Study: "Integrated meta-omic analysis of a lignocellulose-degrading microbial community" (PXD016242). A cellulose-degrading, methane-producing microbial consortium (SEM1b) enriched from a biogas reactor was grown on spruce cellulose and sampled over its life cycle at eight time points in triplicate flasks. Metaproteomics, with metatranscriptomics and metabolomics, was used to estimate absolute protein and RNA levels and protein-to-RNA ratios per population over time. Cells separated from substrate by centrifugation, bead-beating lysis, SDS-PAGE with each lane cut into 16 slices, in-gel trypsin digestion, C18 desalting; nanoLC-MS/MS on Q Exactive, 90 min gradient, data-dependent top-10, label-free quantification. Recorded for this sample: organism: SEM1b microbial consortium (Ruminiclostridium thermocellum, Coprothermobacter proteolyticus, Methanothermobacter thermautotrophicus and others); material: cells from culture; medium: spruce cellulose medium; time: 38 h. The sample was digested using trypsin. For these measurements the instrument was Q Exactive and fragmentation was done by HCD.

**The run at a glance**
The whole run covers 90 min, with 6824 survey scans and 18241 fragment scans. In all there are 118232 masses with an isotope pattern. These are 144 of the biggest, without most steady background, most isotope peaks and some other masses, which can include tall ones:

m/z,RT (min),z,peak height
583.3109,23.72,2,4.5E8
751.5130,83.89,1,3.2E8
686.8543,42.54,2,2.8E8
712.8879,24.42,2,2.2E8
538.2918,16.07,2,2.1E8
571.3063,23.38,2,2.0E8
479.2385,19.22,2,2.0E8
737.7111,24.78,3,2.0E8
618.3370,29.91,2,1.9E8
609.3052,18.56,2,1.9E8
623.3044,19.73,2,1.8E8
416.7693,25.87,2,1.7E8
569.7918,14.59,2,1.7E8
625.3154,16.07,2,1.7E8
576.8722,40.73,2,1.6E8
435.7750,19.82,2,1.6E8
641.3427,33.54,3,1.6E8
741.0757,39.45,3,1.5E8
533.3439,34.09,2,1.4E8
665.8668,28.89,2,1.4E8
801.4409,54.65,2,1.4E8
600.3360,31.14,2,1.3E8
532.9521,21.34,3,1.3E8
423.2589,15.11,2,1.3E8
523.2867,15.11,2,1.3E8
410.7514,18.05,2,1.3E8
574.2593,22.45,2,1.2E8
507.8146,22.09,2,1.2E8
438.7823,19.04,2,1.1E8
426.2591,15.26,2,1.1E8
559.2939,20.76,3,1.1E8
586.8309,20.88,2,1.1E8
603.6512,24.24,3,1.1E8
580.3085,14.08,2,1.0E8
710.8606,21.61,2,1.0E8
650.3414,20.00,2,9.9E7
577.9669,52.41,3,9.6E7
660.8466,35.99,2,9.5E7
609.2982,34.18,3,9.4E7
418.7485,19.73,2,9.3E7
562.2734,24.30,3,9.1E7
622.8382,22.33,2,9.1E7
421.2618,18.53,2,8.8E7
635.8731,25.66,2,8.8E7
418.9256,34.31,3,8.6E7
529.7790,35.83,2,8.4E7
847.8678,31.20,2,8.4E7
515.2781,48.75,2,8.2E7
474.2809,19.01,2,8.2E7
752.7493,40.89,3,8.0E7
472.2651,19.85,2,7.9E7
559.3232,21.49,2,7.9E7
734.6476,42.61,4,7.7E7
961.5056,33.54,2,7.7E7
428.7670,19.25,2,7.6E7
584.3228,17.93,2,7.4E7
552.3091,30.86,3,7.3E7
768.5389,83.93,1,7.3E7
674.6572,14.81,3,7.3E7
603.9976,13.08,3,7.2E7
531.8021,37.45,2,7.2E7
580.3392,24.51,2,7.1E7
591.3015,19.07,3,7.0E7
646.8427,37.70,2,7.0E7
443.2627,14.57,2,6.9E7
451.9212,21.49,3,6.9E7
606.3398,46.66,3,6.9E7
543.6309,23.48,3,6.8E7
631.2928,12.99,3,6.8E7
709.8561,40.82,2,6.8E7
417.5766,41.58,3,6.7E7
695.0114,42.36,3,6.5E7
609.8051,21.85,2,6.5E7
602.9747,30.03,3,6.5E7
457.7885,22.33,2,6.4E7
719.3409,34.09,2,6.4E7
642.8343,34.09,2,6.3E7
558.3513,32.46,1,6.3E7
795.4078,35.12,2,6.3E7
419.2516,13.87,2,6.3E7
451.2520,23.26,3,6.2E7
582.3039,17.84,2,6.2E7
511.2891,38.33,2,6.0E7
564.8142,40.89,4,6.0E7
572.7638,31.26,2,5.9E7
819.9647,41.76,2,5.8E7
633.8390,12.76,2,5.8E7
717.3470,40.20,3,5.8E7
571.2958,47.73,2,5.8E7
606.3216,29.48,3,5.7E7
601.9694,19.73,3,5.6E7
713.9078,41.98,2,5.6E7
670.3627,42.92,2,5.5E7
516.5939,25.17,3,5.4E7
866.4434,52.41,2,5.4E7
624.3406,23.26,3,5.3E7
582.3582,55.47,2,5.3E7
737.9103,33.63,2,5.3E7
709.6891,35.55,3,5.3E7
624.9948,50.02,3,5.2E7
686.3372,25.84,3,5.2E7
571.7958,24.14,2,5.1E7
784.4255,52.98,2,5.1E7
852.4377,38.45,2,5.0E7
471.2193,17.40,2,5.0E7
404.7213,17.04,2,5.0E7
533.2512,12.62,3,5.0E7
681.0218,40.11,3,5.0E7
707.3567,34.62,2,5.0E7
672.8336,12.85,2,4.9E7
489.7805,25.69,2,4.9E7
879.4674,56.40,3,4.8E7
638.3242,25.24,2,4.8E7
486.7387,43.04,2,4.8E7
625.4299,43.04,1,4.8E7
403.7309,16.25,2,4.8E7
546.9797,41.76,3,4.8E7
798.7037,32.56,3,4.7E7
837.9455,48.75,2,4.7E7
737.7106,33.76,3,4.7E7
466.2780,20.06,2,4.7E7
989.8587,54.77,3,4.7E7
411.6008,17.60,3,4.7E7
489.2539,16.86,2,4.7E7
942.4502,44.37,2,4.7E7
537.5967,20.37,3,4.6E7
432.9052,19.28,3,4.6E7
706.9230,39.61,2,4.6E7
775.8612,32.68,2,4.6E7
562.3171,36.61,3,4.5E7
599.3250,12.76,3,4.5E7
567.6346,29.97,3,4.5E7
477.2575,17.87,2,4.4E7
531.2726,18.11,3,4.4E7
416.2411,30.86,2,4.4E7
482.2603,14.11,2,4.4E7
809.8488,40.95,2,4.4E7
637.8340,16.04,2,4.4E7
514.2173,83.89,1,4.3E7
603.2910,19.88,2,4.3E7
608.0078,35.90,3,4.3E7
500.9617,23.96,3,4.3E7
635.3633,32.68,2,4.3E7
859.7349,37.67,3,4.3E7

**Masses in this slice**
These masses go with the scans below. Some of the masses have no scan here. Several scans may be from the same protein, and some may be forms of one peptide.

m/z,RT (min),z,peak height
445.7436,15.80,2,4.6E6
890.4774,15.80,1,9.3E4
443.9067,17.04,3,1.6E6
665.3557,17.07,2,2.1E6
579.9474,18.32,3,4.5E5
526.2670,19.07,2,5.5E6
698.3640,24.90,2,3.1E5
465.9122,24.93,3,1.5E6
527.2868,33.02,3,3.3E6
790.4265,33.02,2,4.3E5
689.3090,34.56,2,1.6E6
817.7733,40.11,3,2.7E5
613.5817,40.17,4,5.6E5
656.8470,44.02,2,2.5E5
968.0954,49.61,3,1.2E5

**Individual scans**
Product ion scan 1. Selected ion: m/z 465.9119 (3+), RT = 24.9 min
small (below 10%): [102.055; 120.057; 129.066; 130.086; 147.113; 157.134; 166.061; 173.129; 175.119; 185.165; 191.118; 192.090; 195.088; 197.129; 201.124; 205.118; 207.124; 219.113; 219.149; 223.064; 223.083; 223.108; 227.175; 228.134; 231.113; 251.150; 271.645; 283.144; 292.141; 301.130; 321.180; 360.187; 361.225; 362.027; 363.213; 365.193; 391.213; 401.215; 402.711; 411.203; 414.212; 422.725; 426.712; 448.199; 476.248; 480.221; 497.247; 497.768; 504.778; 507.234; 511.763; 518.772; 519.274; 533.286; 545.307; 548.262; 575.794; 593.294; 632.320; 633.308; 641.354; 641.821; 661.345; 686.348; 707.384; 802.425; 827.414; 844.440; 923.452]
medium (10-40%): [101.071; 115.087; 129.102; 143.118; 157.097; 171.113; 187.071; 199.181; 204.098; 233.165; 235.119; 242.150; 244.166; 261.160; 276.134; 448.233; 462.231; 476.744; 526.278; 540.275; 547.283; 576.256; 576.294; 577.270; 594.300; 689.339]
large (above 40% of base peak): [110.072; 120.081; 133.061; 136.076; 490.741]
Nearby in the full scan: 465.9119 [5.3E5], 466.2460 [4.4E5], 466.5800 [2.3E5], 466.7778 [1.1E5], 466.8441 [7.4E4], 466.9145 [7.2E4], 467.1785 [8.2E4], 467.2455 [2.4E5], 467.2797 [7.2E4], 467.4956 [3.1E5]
Leading candidate: LGAFYHLPHGVAN (0.99)
Protein: Aldehyde-alcohol dehydrogenase (Cthe_0423, A3DCI2, Acetivibrio thermocellus)
Fragment matches:
133.061  y_1
204.098  y_2
360.187  y_4
497.247  y_5
594.300  y_6
707.384  y_7
844.440  y_8
422.725  y_8++
641.821  y_12++
171.113  b_2
242.150  b_3
689.339  b_6
802.425  b_7
518.772  b_9++
547.283  b_10++
187.071  y_2-NH3
480.221  y_5-NH3
577.270  y_6-NH3
827.414  y_8-NH3
414.212  y_8-NH3++
633.308  y_12-NH3++
143.118  a_2
661.345  a_6
101.071  GA-CO internal
129.066  GA internal
129.102  GV-CO internal
157.097  GV internal
191.118  AF-CO internal
195.088  HG internal
207.124  PH-CO internal
219.113  AF internal
228.134  GVA internal
235.119  PH internal
251.150  HL internal
276.134  GAF internal
292.141  PHG internal
301.130  YH internal
365.193  HGVA internal
448.199  FYH internal
110.072  immonium H
120.081  immonium F
136.076  immonium Y
519.274  b_9++ isotope

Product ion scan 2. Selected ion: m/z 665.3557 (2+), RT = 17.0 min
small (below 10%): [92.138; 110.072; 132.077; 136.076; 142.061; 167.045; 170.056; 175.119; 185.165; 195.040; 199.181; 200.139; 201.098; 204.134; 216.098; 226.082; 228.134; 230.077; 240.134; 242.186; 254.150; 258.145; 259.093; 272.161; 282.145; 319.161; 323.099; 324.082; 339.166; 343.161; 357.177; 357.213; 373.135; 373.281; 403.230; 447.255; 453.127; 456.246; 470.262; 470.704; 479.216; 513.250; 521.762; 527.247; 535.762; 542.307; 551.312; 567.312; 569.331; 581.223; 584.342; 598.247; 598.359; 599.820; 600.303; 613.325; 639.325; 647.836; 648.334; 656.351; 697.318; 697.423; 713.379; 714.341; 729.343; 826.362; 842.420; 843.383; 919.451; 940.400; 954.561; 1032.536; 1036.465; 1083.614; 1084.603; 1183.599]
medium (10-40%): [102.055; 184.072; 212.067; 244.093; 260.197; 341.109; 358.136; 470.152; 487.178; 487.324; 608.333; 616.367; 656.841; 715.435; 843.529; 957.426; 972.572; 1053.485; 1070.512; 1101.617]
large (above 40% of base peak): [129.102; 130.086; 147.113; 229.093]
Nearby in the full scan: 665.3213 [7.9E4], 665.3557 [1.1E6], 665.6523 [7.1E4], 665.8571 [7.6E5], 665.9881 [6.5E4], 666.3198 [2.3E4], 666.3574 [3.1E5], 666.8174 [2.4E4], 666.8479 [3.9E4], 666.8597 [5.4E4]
Leading candidate: NNEEKVENLIK (0.99)
Protein: Aldehyde-alcohol dehydrogenase (Cthe_0423, A3DCI2, Acetivibrio thermocellus)
Fragment matches:
147.113  y_1
260.197  y_2
373.281  y_3
487.324  y_4
616.367  y_5
715.435  y_6
843.529  y_7
972.572  y_8
1101.617  y_9
551.312  y_9++
608.333  y_10++
229.093  b_2
358.136  b_3
487.178  b_4
714.341  b_6
843.383  b_7
957.426  b_8
479.216  b_8++
1070.512  b_9
535.762  b_9++
1183.599  b_10
129.102  y_1-H2O
130.086  y_1-NH3
242.186  y_2-H2O
598.359  y_5-H2O
697.423  y_6-H2O
954.561  y_8-H2O
1083.614  y_9-H2O
542.307  y_9-H2O++
599.820  y_10-NH3++
212.067  b_2-NH3
341.109  b_3-NH3
470.152  b_4-NH3
598.247  b_5-NH3
697.318  b_6-NH3
826.362  b_7-NH3
940.400  b_8-NH3
470.704  b_8-NH3++
1053.485  b_9-NH3
527.247  b_9-NH3++
201.098  a_2
656.351  p-H2O++
656.841  p-NH3++
200.139  NL-CO internal
216.098  NE-CO internal
226.082  NE-H2O internal
228.134  NL internal
240.134  EK-H2O internal
244.093  NE internal
258.145  EK internal
259.093  EE internal
339.166  ENL-H2O internal
343.161  VEN internal
357.177  ENL internal
357.213  EKV internal
373.135  NEE internal
456.246  VENL internal
470.262  ENLI internal
102.055  immonium E

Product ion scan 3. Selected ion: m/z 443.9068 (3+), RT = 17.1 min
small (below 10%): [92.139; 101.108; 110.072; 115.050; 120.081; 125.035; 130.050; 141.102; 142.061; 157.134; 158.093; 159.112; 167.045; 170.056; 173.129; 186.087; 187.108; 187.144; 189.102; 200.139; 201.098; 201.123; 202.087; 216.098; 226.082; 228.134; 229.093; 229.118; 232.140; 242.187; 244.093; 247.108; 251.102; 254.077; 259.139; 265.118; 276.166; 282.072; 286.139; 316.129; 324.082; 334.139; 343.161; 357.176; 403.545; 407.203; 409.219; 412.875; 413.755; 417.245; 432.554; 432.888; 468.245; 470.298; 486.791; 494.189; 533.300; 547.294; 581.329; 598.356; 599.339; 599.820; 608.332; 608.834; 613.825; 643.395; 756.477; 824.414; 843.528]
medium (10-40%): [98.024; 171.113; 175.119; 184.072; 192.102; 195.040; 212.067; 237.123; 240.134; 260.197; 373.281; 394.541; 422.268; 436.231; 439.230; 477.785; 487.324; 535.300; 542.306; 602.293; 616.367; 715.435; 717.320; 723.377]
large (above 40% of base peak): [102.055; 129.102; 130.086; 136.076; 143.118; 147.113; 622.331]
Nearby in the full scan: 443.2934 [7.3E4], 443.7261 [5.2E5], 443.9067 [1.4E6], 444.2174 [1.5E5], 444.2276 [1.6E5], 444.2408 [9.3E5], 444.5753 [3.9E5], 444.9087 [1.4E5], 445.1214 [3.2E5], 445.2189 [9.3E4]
Same neutral mass as scan 2, in a different charge state and at about the same time. The peaks in common include that scan's y_1, y_2, y_3, y_4, y_5, y_6, y_7 and y_10++.
Leading candidate: NNEEKVENLIK (0.99)
Protein: Aldehyde-alcohol dehydrogenase (Cthe_0423, A3DCI2, Acetivibrio thermocellus)
Fragment matches:
147.113  y_1
260.197  y_2
373.281  y_3
187.144  y_3++
487.324  y_4
616.367  y_5
715.435  y_6
843.528  y_7
422.268  y_7++
486.791  y_8++
608.332  y_10++
229.093  b_2
129.102  y_1-H2O
130.086  y_1-NH3
242.187  y_2-H2O
470.298  y_4-NH3
598.356  y_5-H2O
599.339  y_5-NH3
413.755  y_7-NH3++
477.785  y_8-H2O++
542.306  y_9-H2O++
599.820  y_10-NH3++
212.067  b_2-NH3
201.098  a_2
343.161  VEN internal
357.176  ENL internal
101.108  immonium K
102.055  immonium E
608.834  y_10++ isotope

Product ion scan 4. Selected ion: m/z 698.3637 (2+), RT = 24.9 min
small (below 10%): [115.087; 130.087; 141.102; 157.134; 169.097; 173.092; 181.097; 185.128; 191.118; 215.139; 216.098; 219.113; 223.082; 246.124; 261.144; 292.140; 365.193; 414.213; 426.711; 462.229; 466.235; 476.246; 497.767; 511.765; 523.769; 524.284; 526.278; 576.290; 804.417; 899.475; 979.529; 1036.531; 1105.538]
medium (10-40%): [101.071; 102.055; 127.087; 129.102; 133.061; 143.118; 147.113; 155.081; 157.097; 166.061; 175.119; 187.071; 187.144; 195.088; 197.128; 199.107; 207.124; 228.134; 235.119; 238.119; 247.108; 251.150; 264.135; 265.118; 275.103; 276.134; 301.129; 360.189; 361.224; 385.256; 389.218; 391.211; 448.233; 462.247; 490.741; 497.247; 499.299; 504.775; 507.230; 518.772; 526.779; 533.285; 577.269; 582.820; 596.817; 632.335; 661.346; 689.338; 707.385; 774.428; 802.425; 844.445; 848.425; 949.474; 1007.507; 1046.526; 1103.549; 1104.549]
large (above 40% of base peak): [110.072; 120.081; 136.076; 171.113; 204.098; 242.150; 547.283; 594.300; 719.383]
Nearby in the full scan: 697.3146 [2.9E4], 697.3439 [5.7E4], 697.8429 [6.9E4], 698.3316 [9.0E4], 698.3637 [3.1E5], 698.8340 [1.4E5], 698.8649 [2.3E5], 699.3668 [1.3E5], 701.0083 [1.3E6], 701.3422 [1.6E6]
Same neutral mass as scan 1, in a different charge state and at about the same time. The peaks in common include that scan's b_10++, y_1, y_2, y_4, y_5, y_6, y_7 and y_8.
Leading candidate: LGAFYHLPHGVAN (0.99)
Protein: Aldehyde-alcohol dehydrogenase (Cthe_0423, A3DCI2, Acetivibrio thermocellus)
Fragment matches:
133.061  y_1
204.098  y_2
360.189  y_4
497.247  y_5
594.300  y_6
707.385  y_7
844.445  y_8
1007.507  y_9
171.113  b_2
242.150  b_3
389.218  b_4
689.338  b_6
802.425  b_7
899.475  b_8
1036.531  b_9
518.772  b_9++
547.283  b_10++
596.817  b_11++
632.335  b_12++
187.071  y_2-NH3
577.269  y_6-NH3
414.213  y_8-NH3++
143.118  a_2
361.224  a_4
661.346  a_6
774.428  a_7
129.102  GV-CO internal
157.097  GV internal
191.118  AF-CO internal
195.088  HG internal
207.124  PH-CO internal
219.113  AF internal
228.134  GVA internal
235.119  PH internal
251.150  HL internal
276.134  GAF internal
292.140  PHG internal
301.129  YH internal
365.193  HGVA internal
391.211  PHGV internal
462.247  PHGVA internal
110.072  immonium H
120.081  immonium F
136.076  immonium Y

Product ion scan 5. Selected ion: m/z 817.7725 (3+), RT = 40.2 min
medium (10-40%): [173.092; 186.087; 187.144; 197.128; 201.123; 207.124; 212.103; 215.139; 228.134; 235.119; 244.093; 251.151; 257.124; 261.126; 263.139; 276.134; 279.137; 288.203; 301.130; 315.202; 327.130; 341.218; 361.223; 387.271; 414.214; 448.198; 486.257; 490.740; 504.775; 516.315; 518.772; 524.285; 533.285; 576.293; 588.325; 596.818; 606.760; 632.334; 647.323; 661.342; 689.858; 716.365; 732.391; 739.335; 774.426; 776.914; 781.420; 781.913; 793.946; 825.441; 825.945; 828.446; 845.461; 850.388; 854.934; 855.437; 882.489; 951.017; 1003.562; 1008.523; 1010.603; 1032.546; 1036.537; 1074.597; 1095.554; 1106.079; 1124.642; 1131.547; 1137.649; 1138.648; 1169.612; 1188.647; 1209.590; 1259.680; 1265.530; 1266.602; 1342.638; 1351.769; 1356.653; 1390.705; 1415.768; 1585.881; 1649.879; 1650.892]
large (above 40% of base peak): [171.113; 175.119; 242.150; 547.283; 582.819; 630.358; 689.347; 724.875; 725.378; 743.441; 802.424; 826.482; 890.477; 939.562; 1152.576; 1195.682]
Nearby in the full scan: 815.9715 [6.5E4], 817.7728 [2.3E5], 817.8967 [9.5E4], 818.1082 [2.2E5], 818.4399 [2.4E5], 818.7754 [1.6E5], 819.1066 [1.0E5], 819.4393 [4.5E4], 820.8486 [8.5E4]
Compared with scan 1, the neutral mass is about 1055.58 Da heavier. The peaks in common include that scan's b_2, b_3, b_6, b_7, b_9++ and b_10++. Moved by the same mass, divided by the ion's charge: that scan's y_1 to 1188.647 (y_10 here), y_2 to 1259.680 (y_11 here), y_4 to 1415.768 (y_13 here), y_6 to 1649.879 (y_15 here), y_12++ to 1169.612 (y_21++ here).
Leading candidate: LGAFYHLPHGVANALM[Oxidation]INEVIR (0.99)
Protein: Aldehyde-alcohol dehydrogenase (Cthe_0423, A3DCI2, Acetivibrio thermocellus)
Fragment matches:
175.119  y_1
288.203  y_2
387.271  y_3
516.315  y_4
630.358  y_5
743.441  y_6
890.477  y_7
1003.562  y_8
1074.597  y_9
1188.647  y_10
1259.680  y_11
1415.768  y_13
776.914  y_14++
1649.879  y_15
825.441  y_15++
1169.612  y_21++
171.113  b_2
242.150  b_3
689.347  b_6
802.424  b_7
1036.537  b_9
518.772  b_9++
547.283  b_10++
596.818  b_11++
632.334  b_12++
724.875  b_14++
781.420  b_15++
854.934  b_16++
826.482  y_7-CH4SO
939.562  y_8-CH4SO
1010.603  y_9-CH4SO
1124.642  y_10-CH4SO
1195.682  y_11-CH4SO
1351.769  y_13-CH4SO
1585.881  y_15-CH4SO
716.365  b_14-NH3++
661.342  a_6
774.426  a_7
186.087  AN internal
207.124  PH-CO internal
228.134  IN internal
235.119  PH internal
244.093  NE internal
251.151  HL internal
257.124  ANA internal
261.126  LM[Oxidation] internal
276.134  GAF internal
301.130  YH internal
414.214  YHL internal
448.198  FYH internal
576.293  PHGVAN internal
725.378  b_14++ isotope
825.945  y_15++ isotope
855.437  b_16++ isotope
1650.892  y_15 isotope

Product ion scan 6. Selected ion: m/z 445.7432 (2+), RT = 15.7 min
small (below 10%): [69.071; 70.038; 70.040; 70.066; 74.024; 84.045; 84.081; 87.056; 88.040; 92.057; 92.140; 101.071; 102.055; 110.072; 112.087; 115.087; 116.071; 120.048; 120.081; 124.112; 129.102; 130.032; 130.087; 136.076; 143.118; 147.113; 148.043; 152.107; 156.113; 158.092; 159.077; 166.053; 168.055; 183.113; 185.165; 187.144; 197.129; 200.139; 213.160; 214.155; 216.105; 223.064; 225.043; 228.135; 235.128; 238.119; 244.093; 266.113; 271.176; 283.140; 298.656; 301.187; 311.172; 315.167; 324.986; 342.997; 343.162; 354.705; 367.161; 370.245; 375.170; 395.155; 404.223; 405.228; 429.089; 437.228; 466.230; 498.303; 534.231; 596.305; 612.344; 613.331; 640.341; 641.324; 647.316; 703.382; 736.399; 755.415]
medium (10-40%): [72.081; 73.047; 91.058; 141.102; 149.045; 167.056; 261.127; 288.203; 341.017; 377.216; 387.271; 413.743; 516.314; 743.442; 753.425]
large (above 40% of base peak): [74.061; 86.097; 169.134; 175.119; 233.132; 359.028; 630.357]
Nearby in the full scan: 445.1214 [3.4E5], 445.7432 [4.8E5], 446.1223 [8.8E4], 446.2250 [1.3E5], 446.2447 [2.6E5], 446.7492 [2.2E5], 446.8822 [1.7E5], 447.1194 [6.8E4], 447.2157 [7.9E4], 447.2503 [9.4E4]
Compared with scan 5, this peptide measures about 1560.82 Da lighter. Shared peaks include that scan's y_1, y_2, y_3, y_4, y_5 and y_6.
Leading candidate: M[Oxidation]INEVIR (0.99)
Protein: Aldehyde-alcohol dehydrogenase (Cthe_0423, A3DCI2, Acetivibrio thermocellus)
Fragment matches:
175.119  y_1
288.203  y_2
387.271  y_3
516.314  y_4
630.357  y_5
743.442  y_6
261.127  b_2
375.170  b_3
158.092  y_1-NH3
271.176  y_2-NH3
370.245  y_3-NH3
498.303  y_4-H2O
612.344  y_5-H2O
613.331  y_5-NH3
197.129  b_2-CH4SO
311.172  b_3-CH4SO
120.048  a_1
233.132  a_2
413.743  p-CH4SO++
437.228  p-NH3++
185.165  VI-CO internal
200.139  IN-CO internal
213.160  VI internal
228.135  IN internal
244.093  NE internal
343.162  NEV internal
72.081  immonium V
84.045  immonium E-H2O
86.097  immonium L/I
87.056  immonium N
102.055  immonium E
112.087  immonium R-NH3

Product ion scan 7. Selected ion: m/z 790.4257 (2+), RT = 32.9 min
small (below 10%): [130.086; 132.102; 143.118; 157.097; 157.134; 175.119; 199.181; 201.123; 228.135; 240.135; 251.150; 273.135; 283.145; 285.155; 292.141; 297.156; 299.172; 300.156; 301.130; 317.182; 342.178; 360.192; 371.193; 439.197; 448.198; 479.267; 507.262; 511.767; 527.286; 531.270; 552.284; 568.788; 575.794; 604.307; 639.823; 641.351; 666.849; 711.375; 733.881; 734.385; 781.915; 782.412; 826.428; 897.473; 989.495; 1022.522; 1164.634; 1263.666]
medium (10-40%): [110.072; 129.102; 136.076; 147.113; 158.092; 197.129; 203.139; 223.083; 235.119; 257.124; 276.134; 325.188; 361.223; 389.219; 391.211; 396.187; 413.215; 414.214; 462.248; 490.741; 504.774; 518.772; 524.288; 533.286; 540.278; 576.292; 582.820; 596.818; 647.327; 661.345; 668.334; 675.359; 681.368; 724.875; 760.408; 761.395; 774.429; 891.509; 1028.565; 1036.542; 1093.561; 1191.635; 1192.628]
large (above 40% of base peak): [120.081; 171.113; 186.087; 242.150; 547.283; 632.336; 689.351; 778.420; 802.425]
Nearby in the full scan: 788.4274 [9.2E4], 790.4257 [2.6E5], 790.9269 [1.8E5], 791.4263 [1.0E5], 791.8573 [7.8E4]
Against scan 1, this peptide measures about 184.12 Da heavier. The peaks in common include scan 1's b_2, b_3, b_7, b_9++ and b_10++. Moved by the same mass: that scan's y_1 to 317.182 (y_3 here), y_5 to 681.368 (y_7 here), y_6 to 778.420 (y_8 here), y_7 to 891.509 (y_9 here), y_8 to 1028.565 (y_10 here).
Leading candidate: LGAFYHLPHGVANAL (0.99)
Protein: Aldehyde-alcohol dehydrogenase (Cthe_0423, A3DCI2, Acetivibrio thermocellus)
Fragment matches:
132.102  y_1
203.139  y_2
317.182  y_3
681.368  y_7
778.420  y_8
891.509  y_9
1028.565  y_10
1191.635  y_11
733.881  y_14++
171.113  b_2
242.150  b_3
389.219  b_4
552.284  b_5
802.425  b_7
1036.542  b_9
518.772  b_9++
1093.561  b_10
547.283  b_10++
1192.628  b_11
596.818  b_11++
1263.666  b_12
632.336  b_12++
724.875  b_14++
299.172  y_3-H2O
300.156  y_3-NH3
371.193  y_4-NH3
527.286  y_6-NH3
761.395  y_8-NH3
661.345  y_12-NH3++
143.118  a_2
361.223  a_4
524.288  a_5
774.429  a_7
1164.634  a_11
781.915  p-NH3++
129.102  GV-CO internal
157.097  GV internal
158.092  AN-CO internal
186.087  AN internal
228.135  GVA internal
235.119  PH internal
251.150  HL internal
257.124  ANA internal
273.135  YH-CO internal
276.134  GAF internal
285.155  VAN internal
292.141  PHG internal
301.130  YH internal
342.178  GVAN internal
391.211  PHGV internal
414.214  YHL internal
439.197  GAFY internal
448.198  FYH internal
462.248  PHGVA internal
576.292  PHGVAN internal
110.072  immonium H
120.081  immonium F
136.076  immonium Y
734.385  y_14++ isotope
782.412  p-NH3++ isotope

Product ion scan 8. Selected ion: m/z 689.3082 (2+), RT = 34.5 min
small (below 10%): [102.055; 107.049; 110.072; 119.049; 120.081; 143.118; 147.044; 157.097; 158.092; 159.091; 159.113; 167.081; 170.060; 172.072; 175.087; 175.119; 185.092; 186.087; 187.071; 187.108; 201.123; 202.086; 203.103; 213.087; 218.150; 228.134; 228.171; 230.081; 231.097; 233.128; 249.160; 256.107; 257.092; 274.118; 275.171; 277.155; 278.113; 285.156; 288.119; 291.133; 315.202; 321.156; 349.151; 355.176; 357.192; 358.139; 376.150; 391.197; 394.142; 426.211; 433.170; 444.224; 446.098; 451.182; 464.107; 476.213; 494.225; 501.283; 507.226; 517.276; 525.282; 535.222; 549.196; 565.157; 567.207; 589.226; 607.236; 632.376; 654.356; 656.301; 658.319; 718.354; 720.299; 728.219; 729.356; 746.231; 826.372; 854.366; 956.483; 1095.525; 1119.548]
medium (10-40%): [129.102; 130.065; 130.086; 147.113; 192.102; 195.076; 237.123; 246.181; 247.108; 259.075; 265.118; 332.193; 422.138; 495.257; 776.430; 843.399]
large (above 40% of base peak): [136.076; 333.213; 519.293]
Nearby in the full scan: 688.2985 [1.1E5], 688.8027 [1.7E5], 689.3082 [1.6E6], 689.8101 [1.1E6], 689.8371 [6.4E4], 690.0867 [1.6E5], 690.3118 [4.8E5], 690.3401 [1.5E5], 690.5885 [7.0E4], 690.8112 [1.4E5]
Leading candidate: [Gln->pyro-Glu]-QM[Oxidation]YLNAYYGGAK (0.90)
Protein: Aldehyde-alcohol dehydrogenase (Cthe_0423, A3DCI2, Acetivibrio thermocellus)
Fragment matches:
147.113  y_1
218.150  y_2
275.171  y_3
332.193  y_4
495.257  y_5
658.319  y_6
729.356  y_7
843.399  y_8
956.483  y_9
1119.548  y_10
259.075  b_2
422.138  b_3
535.222  b_4
720.299  b_6
129.102  y_1-H2O
130.086  y_1-NH3
201.123  y_2-NH3
826.372  y_8-NH3
195.076  b_2-CH4SO
358.139  b_3-CH4SO
656.301  b_6-CH4SO
394.142  a_3
507.226  a_4
158.092  NA-CO internal
186.087  NA internal
228.134  LN internal
249.160  YL-CO internal
277.155  YL internal
278.113  YGG internal
349.151  NAY internal
391.197  YLN internal
136.076  immonium Y

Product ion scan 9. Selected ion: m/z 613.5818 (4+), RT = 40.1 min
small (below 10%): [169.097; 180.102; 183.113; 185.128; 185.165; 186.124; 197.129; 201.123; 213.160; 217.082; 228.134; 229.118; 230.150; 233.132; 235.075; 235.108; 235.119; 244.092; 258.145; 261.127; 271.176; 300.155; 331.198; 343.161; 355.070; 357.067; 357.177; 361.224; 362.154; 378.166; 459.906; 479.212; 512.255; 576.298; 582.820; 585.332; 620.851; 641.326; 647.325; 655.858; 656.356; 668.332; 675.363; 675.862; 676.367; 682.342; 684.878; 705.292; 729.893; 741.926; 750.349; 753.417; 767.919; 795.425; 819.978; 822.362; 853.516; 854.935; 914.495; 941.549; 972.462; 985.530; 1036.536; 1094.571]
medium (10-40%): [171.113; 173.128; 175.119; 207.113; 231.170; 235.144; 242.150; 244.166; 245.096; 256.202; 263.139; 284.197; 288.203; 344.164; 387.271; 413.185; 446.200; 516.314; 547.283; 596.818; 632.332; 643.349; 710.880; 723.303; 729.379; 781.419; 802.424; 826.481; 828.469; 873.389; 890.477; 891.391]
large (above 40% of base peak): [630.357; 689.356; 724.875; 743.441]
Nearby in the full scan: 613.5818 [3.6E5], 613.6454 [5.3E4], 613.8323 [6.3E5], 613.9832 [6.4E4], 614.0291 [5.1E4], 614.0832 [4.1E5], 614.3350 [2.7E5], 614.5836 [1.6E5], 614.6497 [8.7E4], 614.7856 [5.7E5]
The same neutral mass as scan 5, in a different charge state and at about the same time. The peaks in common include that scan's b_16++, y_1, y_2, y_3, y_4, y_5, y_6 and y_7.
Leading candidate: LGAFYHLPHGVANALM[Oxidation]INEVIR (0.99)
Protein: Aldehyde-alcohol dehydrogenase (Cthe_0423, A3DCI2, Acetivibrio thermocellus)
Fragment matches:
175.119  y_1
288.203  y_2
387.271  y_3
516.314  y_4
630.357  y_5
743.441  y_6
890.477  y_7
171.113  b_2
242.150  b_3
802.424  b_7
1036.536  b_9
547.283  b_10++
596.818  b_11++
632.332  b_12++
689.356  b_13++
459.906  b_13+++
724.875  b_14++
781.419  b_15++
854.935  b_16++
271.176  y_2-NH3
826.481  y_7-CH4SO
767.919  y_14-H2O++
185.128  AL internal
185.165  VI-CO internal
201.123  EV-CO internal
213.160  VI internal
228.134  IN internal
229.118  EV internal
233.132  LM[Oxidation]-CO internal
235.119  PH internal
244.092  NE internal
261.127  LM[Oxidation] internal
343.161  NEV internal
357.177  INE internal

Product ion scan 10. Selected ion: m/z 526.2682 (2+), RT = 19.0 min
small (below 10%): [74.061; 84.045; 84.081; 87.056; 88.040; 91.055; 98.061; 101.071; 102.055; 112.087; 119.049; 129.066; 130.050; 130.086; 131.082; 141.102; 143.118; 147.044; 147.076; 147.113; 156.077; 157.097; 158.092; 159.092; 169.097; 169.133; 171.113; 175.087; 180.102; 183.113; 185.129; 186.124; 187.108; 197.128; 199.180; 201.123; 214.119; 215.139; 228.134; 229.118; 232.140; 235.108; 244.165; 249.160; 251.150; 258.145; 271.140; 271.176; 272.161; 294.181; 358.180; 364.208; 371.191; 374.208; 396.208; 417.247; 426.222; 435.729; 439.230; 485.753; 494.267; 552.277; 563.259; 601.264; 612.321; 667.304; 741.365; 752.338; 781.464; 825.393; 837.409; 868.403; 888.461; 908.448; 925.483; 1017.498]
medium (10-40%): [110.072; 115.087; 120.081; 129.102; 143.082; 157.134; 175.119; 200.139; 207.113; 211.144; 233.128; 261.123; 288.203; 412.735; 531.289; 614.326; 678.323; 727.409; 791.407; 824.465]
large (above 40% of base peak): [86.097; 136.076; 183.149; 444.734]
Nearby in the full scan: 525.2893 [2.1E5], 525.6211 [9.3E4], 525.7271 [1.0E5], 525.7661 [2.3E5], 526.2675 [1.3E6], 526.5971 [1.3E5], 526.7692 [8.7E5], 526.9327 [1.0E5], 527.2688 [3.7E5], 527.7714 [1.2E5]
Leading candidate: YPLM[Oxidation]NEIR (0.99)
Protein: Aldehyde-alcohol dehydrogenase (Cthe_0423, A3DCI2, Acetivibrio thermocellus)
Fragment matches:
175.119  y_1
288.203  y_2
417.247  y_3
531.289  y_4
678.323  y_5
791.407  y_6
396.208  y_6++
888.461  y_7
444.734  y_7++
261.123  b_2
374.208  b_3
158.092  y_1-NH3
271.176  y_2-NH3
614.326  y_5-CH4SO
727.409  y_6-CH4SO
364.208  y_6-CH4SO++
824.465  y_7-CH4SO
412.735  y_7-CH4SO++
435.729  y_7-H2O++
233.128  a_2
494.267  p-CH4SO++
183.149  PL-CO internal
211.144  PL internal
358.180  PLM[Oxidation] internal
601.264  PLM[Oxidation]NE internal
84.045  immonium E-H2O
86.097  immonium L/I
87.056  immonium N
102.055  immonium E
112.087  immonium R-NH3
136.076  immonium Y

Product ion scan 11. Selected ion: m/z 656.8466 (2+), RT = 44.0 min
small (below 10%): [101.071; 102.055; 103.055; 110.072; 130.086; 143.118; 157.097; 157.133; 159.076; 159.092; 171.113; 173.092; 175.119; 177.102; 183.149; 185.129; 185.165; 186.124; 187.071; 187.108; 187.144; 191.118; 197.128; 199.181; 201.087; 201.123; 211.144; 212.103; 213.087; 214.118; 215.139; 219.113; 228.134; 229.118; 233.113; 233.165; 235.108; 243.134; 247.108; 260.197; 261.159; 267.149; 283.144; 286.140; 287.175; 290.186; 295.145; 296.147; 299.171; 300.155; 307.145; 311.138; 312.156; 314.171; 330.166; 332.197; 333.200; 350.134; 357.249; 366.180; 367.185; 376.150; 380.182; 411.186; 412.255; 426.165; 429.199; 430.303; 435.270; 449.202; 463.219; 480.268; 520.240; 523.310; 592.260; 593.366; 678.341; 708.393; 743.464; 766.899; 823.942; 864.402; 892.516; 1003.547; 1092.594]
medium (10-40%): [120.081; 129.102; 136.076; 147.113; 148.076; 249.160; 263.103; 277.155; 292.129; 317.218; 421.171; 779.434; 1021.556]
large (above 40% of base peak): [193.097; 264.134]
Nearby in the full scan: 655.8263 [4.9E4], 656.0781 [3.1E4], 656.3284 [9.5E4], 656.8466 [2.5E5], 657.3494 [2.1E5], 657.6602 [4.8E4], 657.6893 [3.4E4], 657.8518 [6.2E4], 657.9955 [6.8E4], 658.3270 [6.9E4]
Leading candidate: [Carbamidomethyl]-YAEIADYIGLK (0.85)
Protein: Aldehyde-alcohol dehydrogenase (Cthe_0423, A3DCI2, Acetivibrio thermocellus)
Fragment matches:
147.113  y_1
260.197  y_2
317.218  y_3
430.303  y_4
593.366  y_5
708.393  y_6
779.434  y_7
892.516  y_8
1021.556  y_9
1092.594  y_10
292.129  b_2
421.171  b_3
129.102  y_1-H2O
130.086  y_1-NH3
1003.547  y_9-H2O
193.097  a_1
264.134  a_2
143.118  IG-CO internal
157.133  IA-CO internal
159.076  AD-CO internal
171.113  IG internal
173.092  AE-CO internal
185.129  IA internal
187.071  AD internal
201.087  AE internal
215.139  EI-CO internal
243.134  EI internal
249.160  YI-CO internal
277.155  YI internal
300.155  IAD internal
314.171  AEI internal
350.134  ADY internal
429.199  EIAD internal
449.202  DYIG internal
463.219  IADY internal
102.055  immonium E
136.076  immonium Y

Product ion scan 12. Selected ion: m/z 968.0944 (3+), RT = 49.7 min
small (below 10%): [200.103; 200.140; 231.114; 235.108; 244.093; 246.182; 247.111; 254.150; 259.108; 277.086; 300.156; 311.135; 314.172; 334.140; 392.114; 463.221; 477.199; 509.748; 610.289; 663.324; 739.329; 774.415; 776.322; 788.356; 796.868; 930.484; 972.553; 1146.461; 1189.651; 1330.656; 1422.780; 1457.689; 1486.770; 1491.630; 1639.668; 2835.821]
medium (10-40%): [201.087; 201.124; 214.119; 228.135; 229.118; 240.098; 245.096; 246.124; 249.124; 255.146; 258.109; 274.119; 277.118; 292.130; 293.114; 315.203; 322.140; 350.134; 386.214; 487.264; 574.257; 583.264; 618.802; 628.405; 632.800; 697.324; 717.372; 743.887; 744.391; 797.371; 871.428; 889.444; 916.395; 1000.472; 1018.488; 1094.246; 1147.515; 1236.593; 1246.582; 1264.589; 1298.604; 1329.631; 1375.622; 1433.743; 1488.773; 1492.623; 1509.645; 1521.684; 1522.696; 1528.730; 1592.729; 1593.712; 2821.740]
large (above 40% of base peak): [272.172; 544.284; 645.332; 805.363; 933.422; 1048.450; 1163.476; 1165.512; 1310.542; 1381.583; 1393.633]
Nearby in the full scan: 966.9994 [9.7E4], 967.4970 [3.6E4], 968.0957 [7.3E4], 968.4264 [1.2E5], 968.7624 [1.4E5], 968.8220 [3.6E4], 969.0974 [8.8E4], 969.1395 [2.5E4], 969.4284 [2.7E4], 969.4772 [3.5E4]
Leading candidate: EFLDRLDEM[Oxidation]VEQAFDDQC[Carbamidomethyl]TGTNPR (0.99)
Protein: Aldehyde-alcohol dehydrogenase (Cthe_0423, A3DCI2, Acetivibrio thermocellus)
Fragment matches:
272.172  y_2
386.214  y_3
487.264  y_4
544.284  y_5
645.332  y_6
805.363  y_7
933.422  y_8
1048.450  y_9
1163.476  y_10
1310.542  y_11
1381.583  y_12
1509.645  y_13
277.118  b_2
774.415  b_6
889.444  b_7
1018.488  b_8
509.748  b_8++
1165.512  b_9
583.264  b_9++
1264.589  b_10
632.800  b_10++
1393.633  b_11
697.324  b_11++
1521.684  b_12
1592.729  b_13
796.868  b_13++
255.146  y_2-NH3
916.395  y_8-NH3
1491.630  y_13-H2O
1492.623  y_13-NH3
259.108  b_2-H2O
871.428  b_7-H2O
1000.472  b_8-H2O
1147.515  b_9-H2O
574.257  b_9-H2O++
1246.582  b_10-H2O
1329.631  b_11-CH4SO
1375.622  b_11-H2O
1457.689  b_12-CH4SO
1528.730  b_13-CH4SO
788.356  b_13-NH3++
249.124  a_2
1236.593  a_10
200.103  QA internal
201.124  LD-CO internal
229.118  LD internal
240.098  EQ-H2O internal
244.093  DQ internal
247.111  M[Oxidation]V internal
258.109  EQ internal
277.086  EM[Oxidation] internal
334.140  AFD internal
392.114  DEM[Oxidation] internal
1522.696  b_12 isotope

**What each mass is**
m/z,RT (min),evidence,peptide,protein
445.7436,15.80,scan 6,M[Oxidation]INEVIR,Aldehyde-alcohol dehydrogenase (A3DCI2)
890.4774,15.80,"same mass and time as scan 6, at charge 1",M[Oxidation]INEVIR,Aldehyde-alcohol dehydrogenase (A3DCI2)
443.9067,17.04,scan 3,NNEEKVENLIK,Aldehyde-alcohol dehydrogenase (A3DCI2)
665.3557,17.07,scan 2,NNEEKVENLIK,Aldehyde-alcohol dehydrogenase (A3DCI2)
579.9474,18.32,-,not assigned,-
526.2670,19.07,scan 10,YPLM[Oxidation]NEIR,Aldehyde-alcohol dehydrogenase (A3DCI2)
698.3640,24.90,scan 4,LGAFYHLPHGVAN,Aldehyde-alcohol dehydrogenase (A3DCI2)
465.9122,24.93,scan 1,LGAFYHLPHGVAN,Aldehyde-alcohol dehydrogenase (A3DCI2)
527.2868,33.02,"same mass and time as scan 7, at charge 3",LGAFYHLPHGVANAL,Aldehyde-alcohol dehydrogenase (A3DCI2)
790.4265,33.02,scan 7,LGAFYHLPHGVANAL,Aldehyde-alcohol dehydrogenase (A3DCI2)
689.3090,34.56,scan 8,[Gln->pyro-Glu]-QM[Oxidation]YLNAYYGGAK,Aldehyde-alcohol dehydrogenase (A3DCI2)
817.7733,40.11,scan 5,LGAFYHLPHGVANALM[Oxidation]INEVIR,Aldehyde-alcohol dehydrogenase (A3DCI2)
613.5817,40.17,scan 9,LGAFYHLPHGVANALM[Oxidation]INEVIR,Aldehyde-alcohol dehydrogenase (A3DCI2)
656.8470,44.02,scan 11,[Carbamidomethyl]-YAEIADYIGLK,Aldehyde-alcohol dehydrogenase (A3DCI2)
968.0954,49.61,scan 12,EFLDRLDEM[Oxidation]VEQAFDDQC[Carbamidomethyl]TGTNPR,Aldehyde-alcohol dehydrogenase (A3DCI2)

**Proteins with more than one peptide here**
- Scans 1, 2, 3, 4, 5, 6, 7, 8, 9, 10, 11 and 12: 9 peptides of Aldehyde-alcohol dehydrogenase (Cthe_0423, A3DCI2, Acetivibrio thermocellus). These scans cover residues 736-757, 782-792, 795-805 and 829-872 of its 873 residues.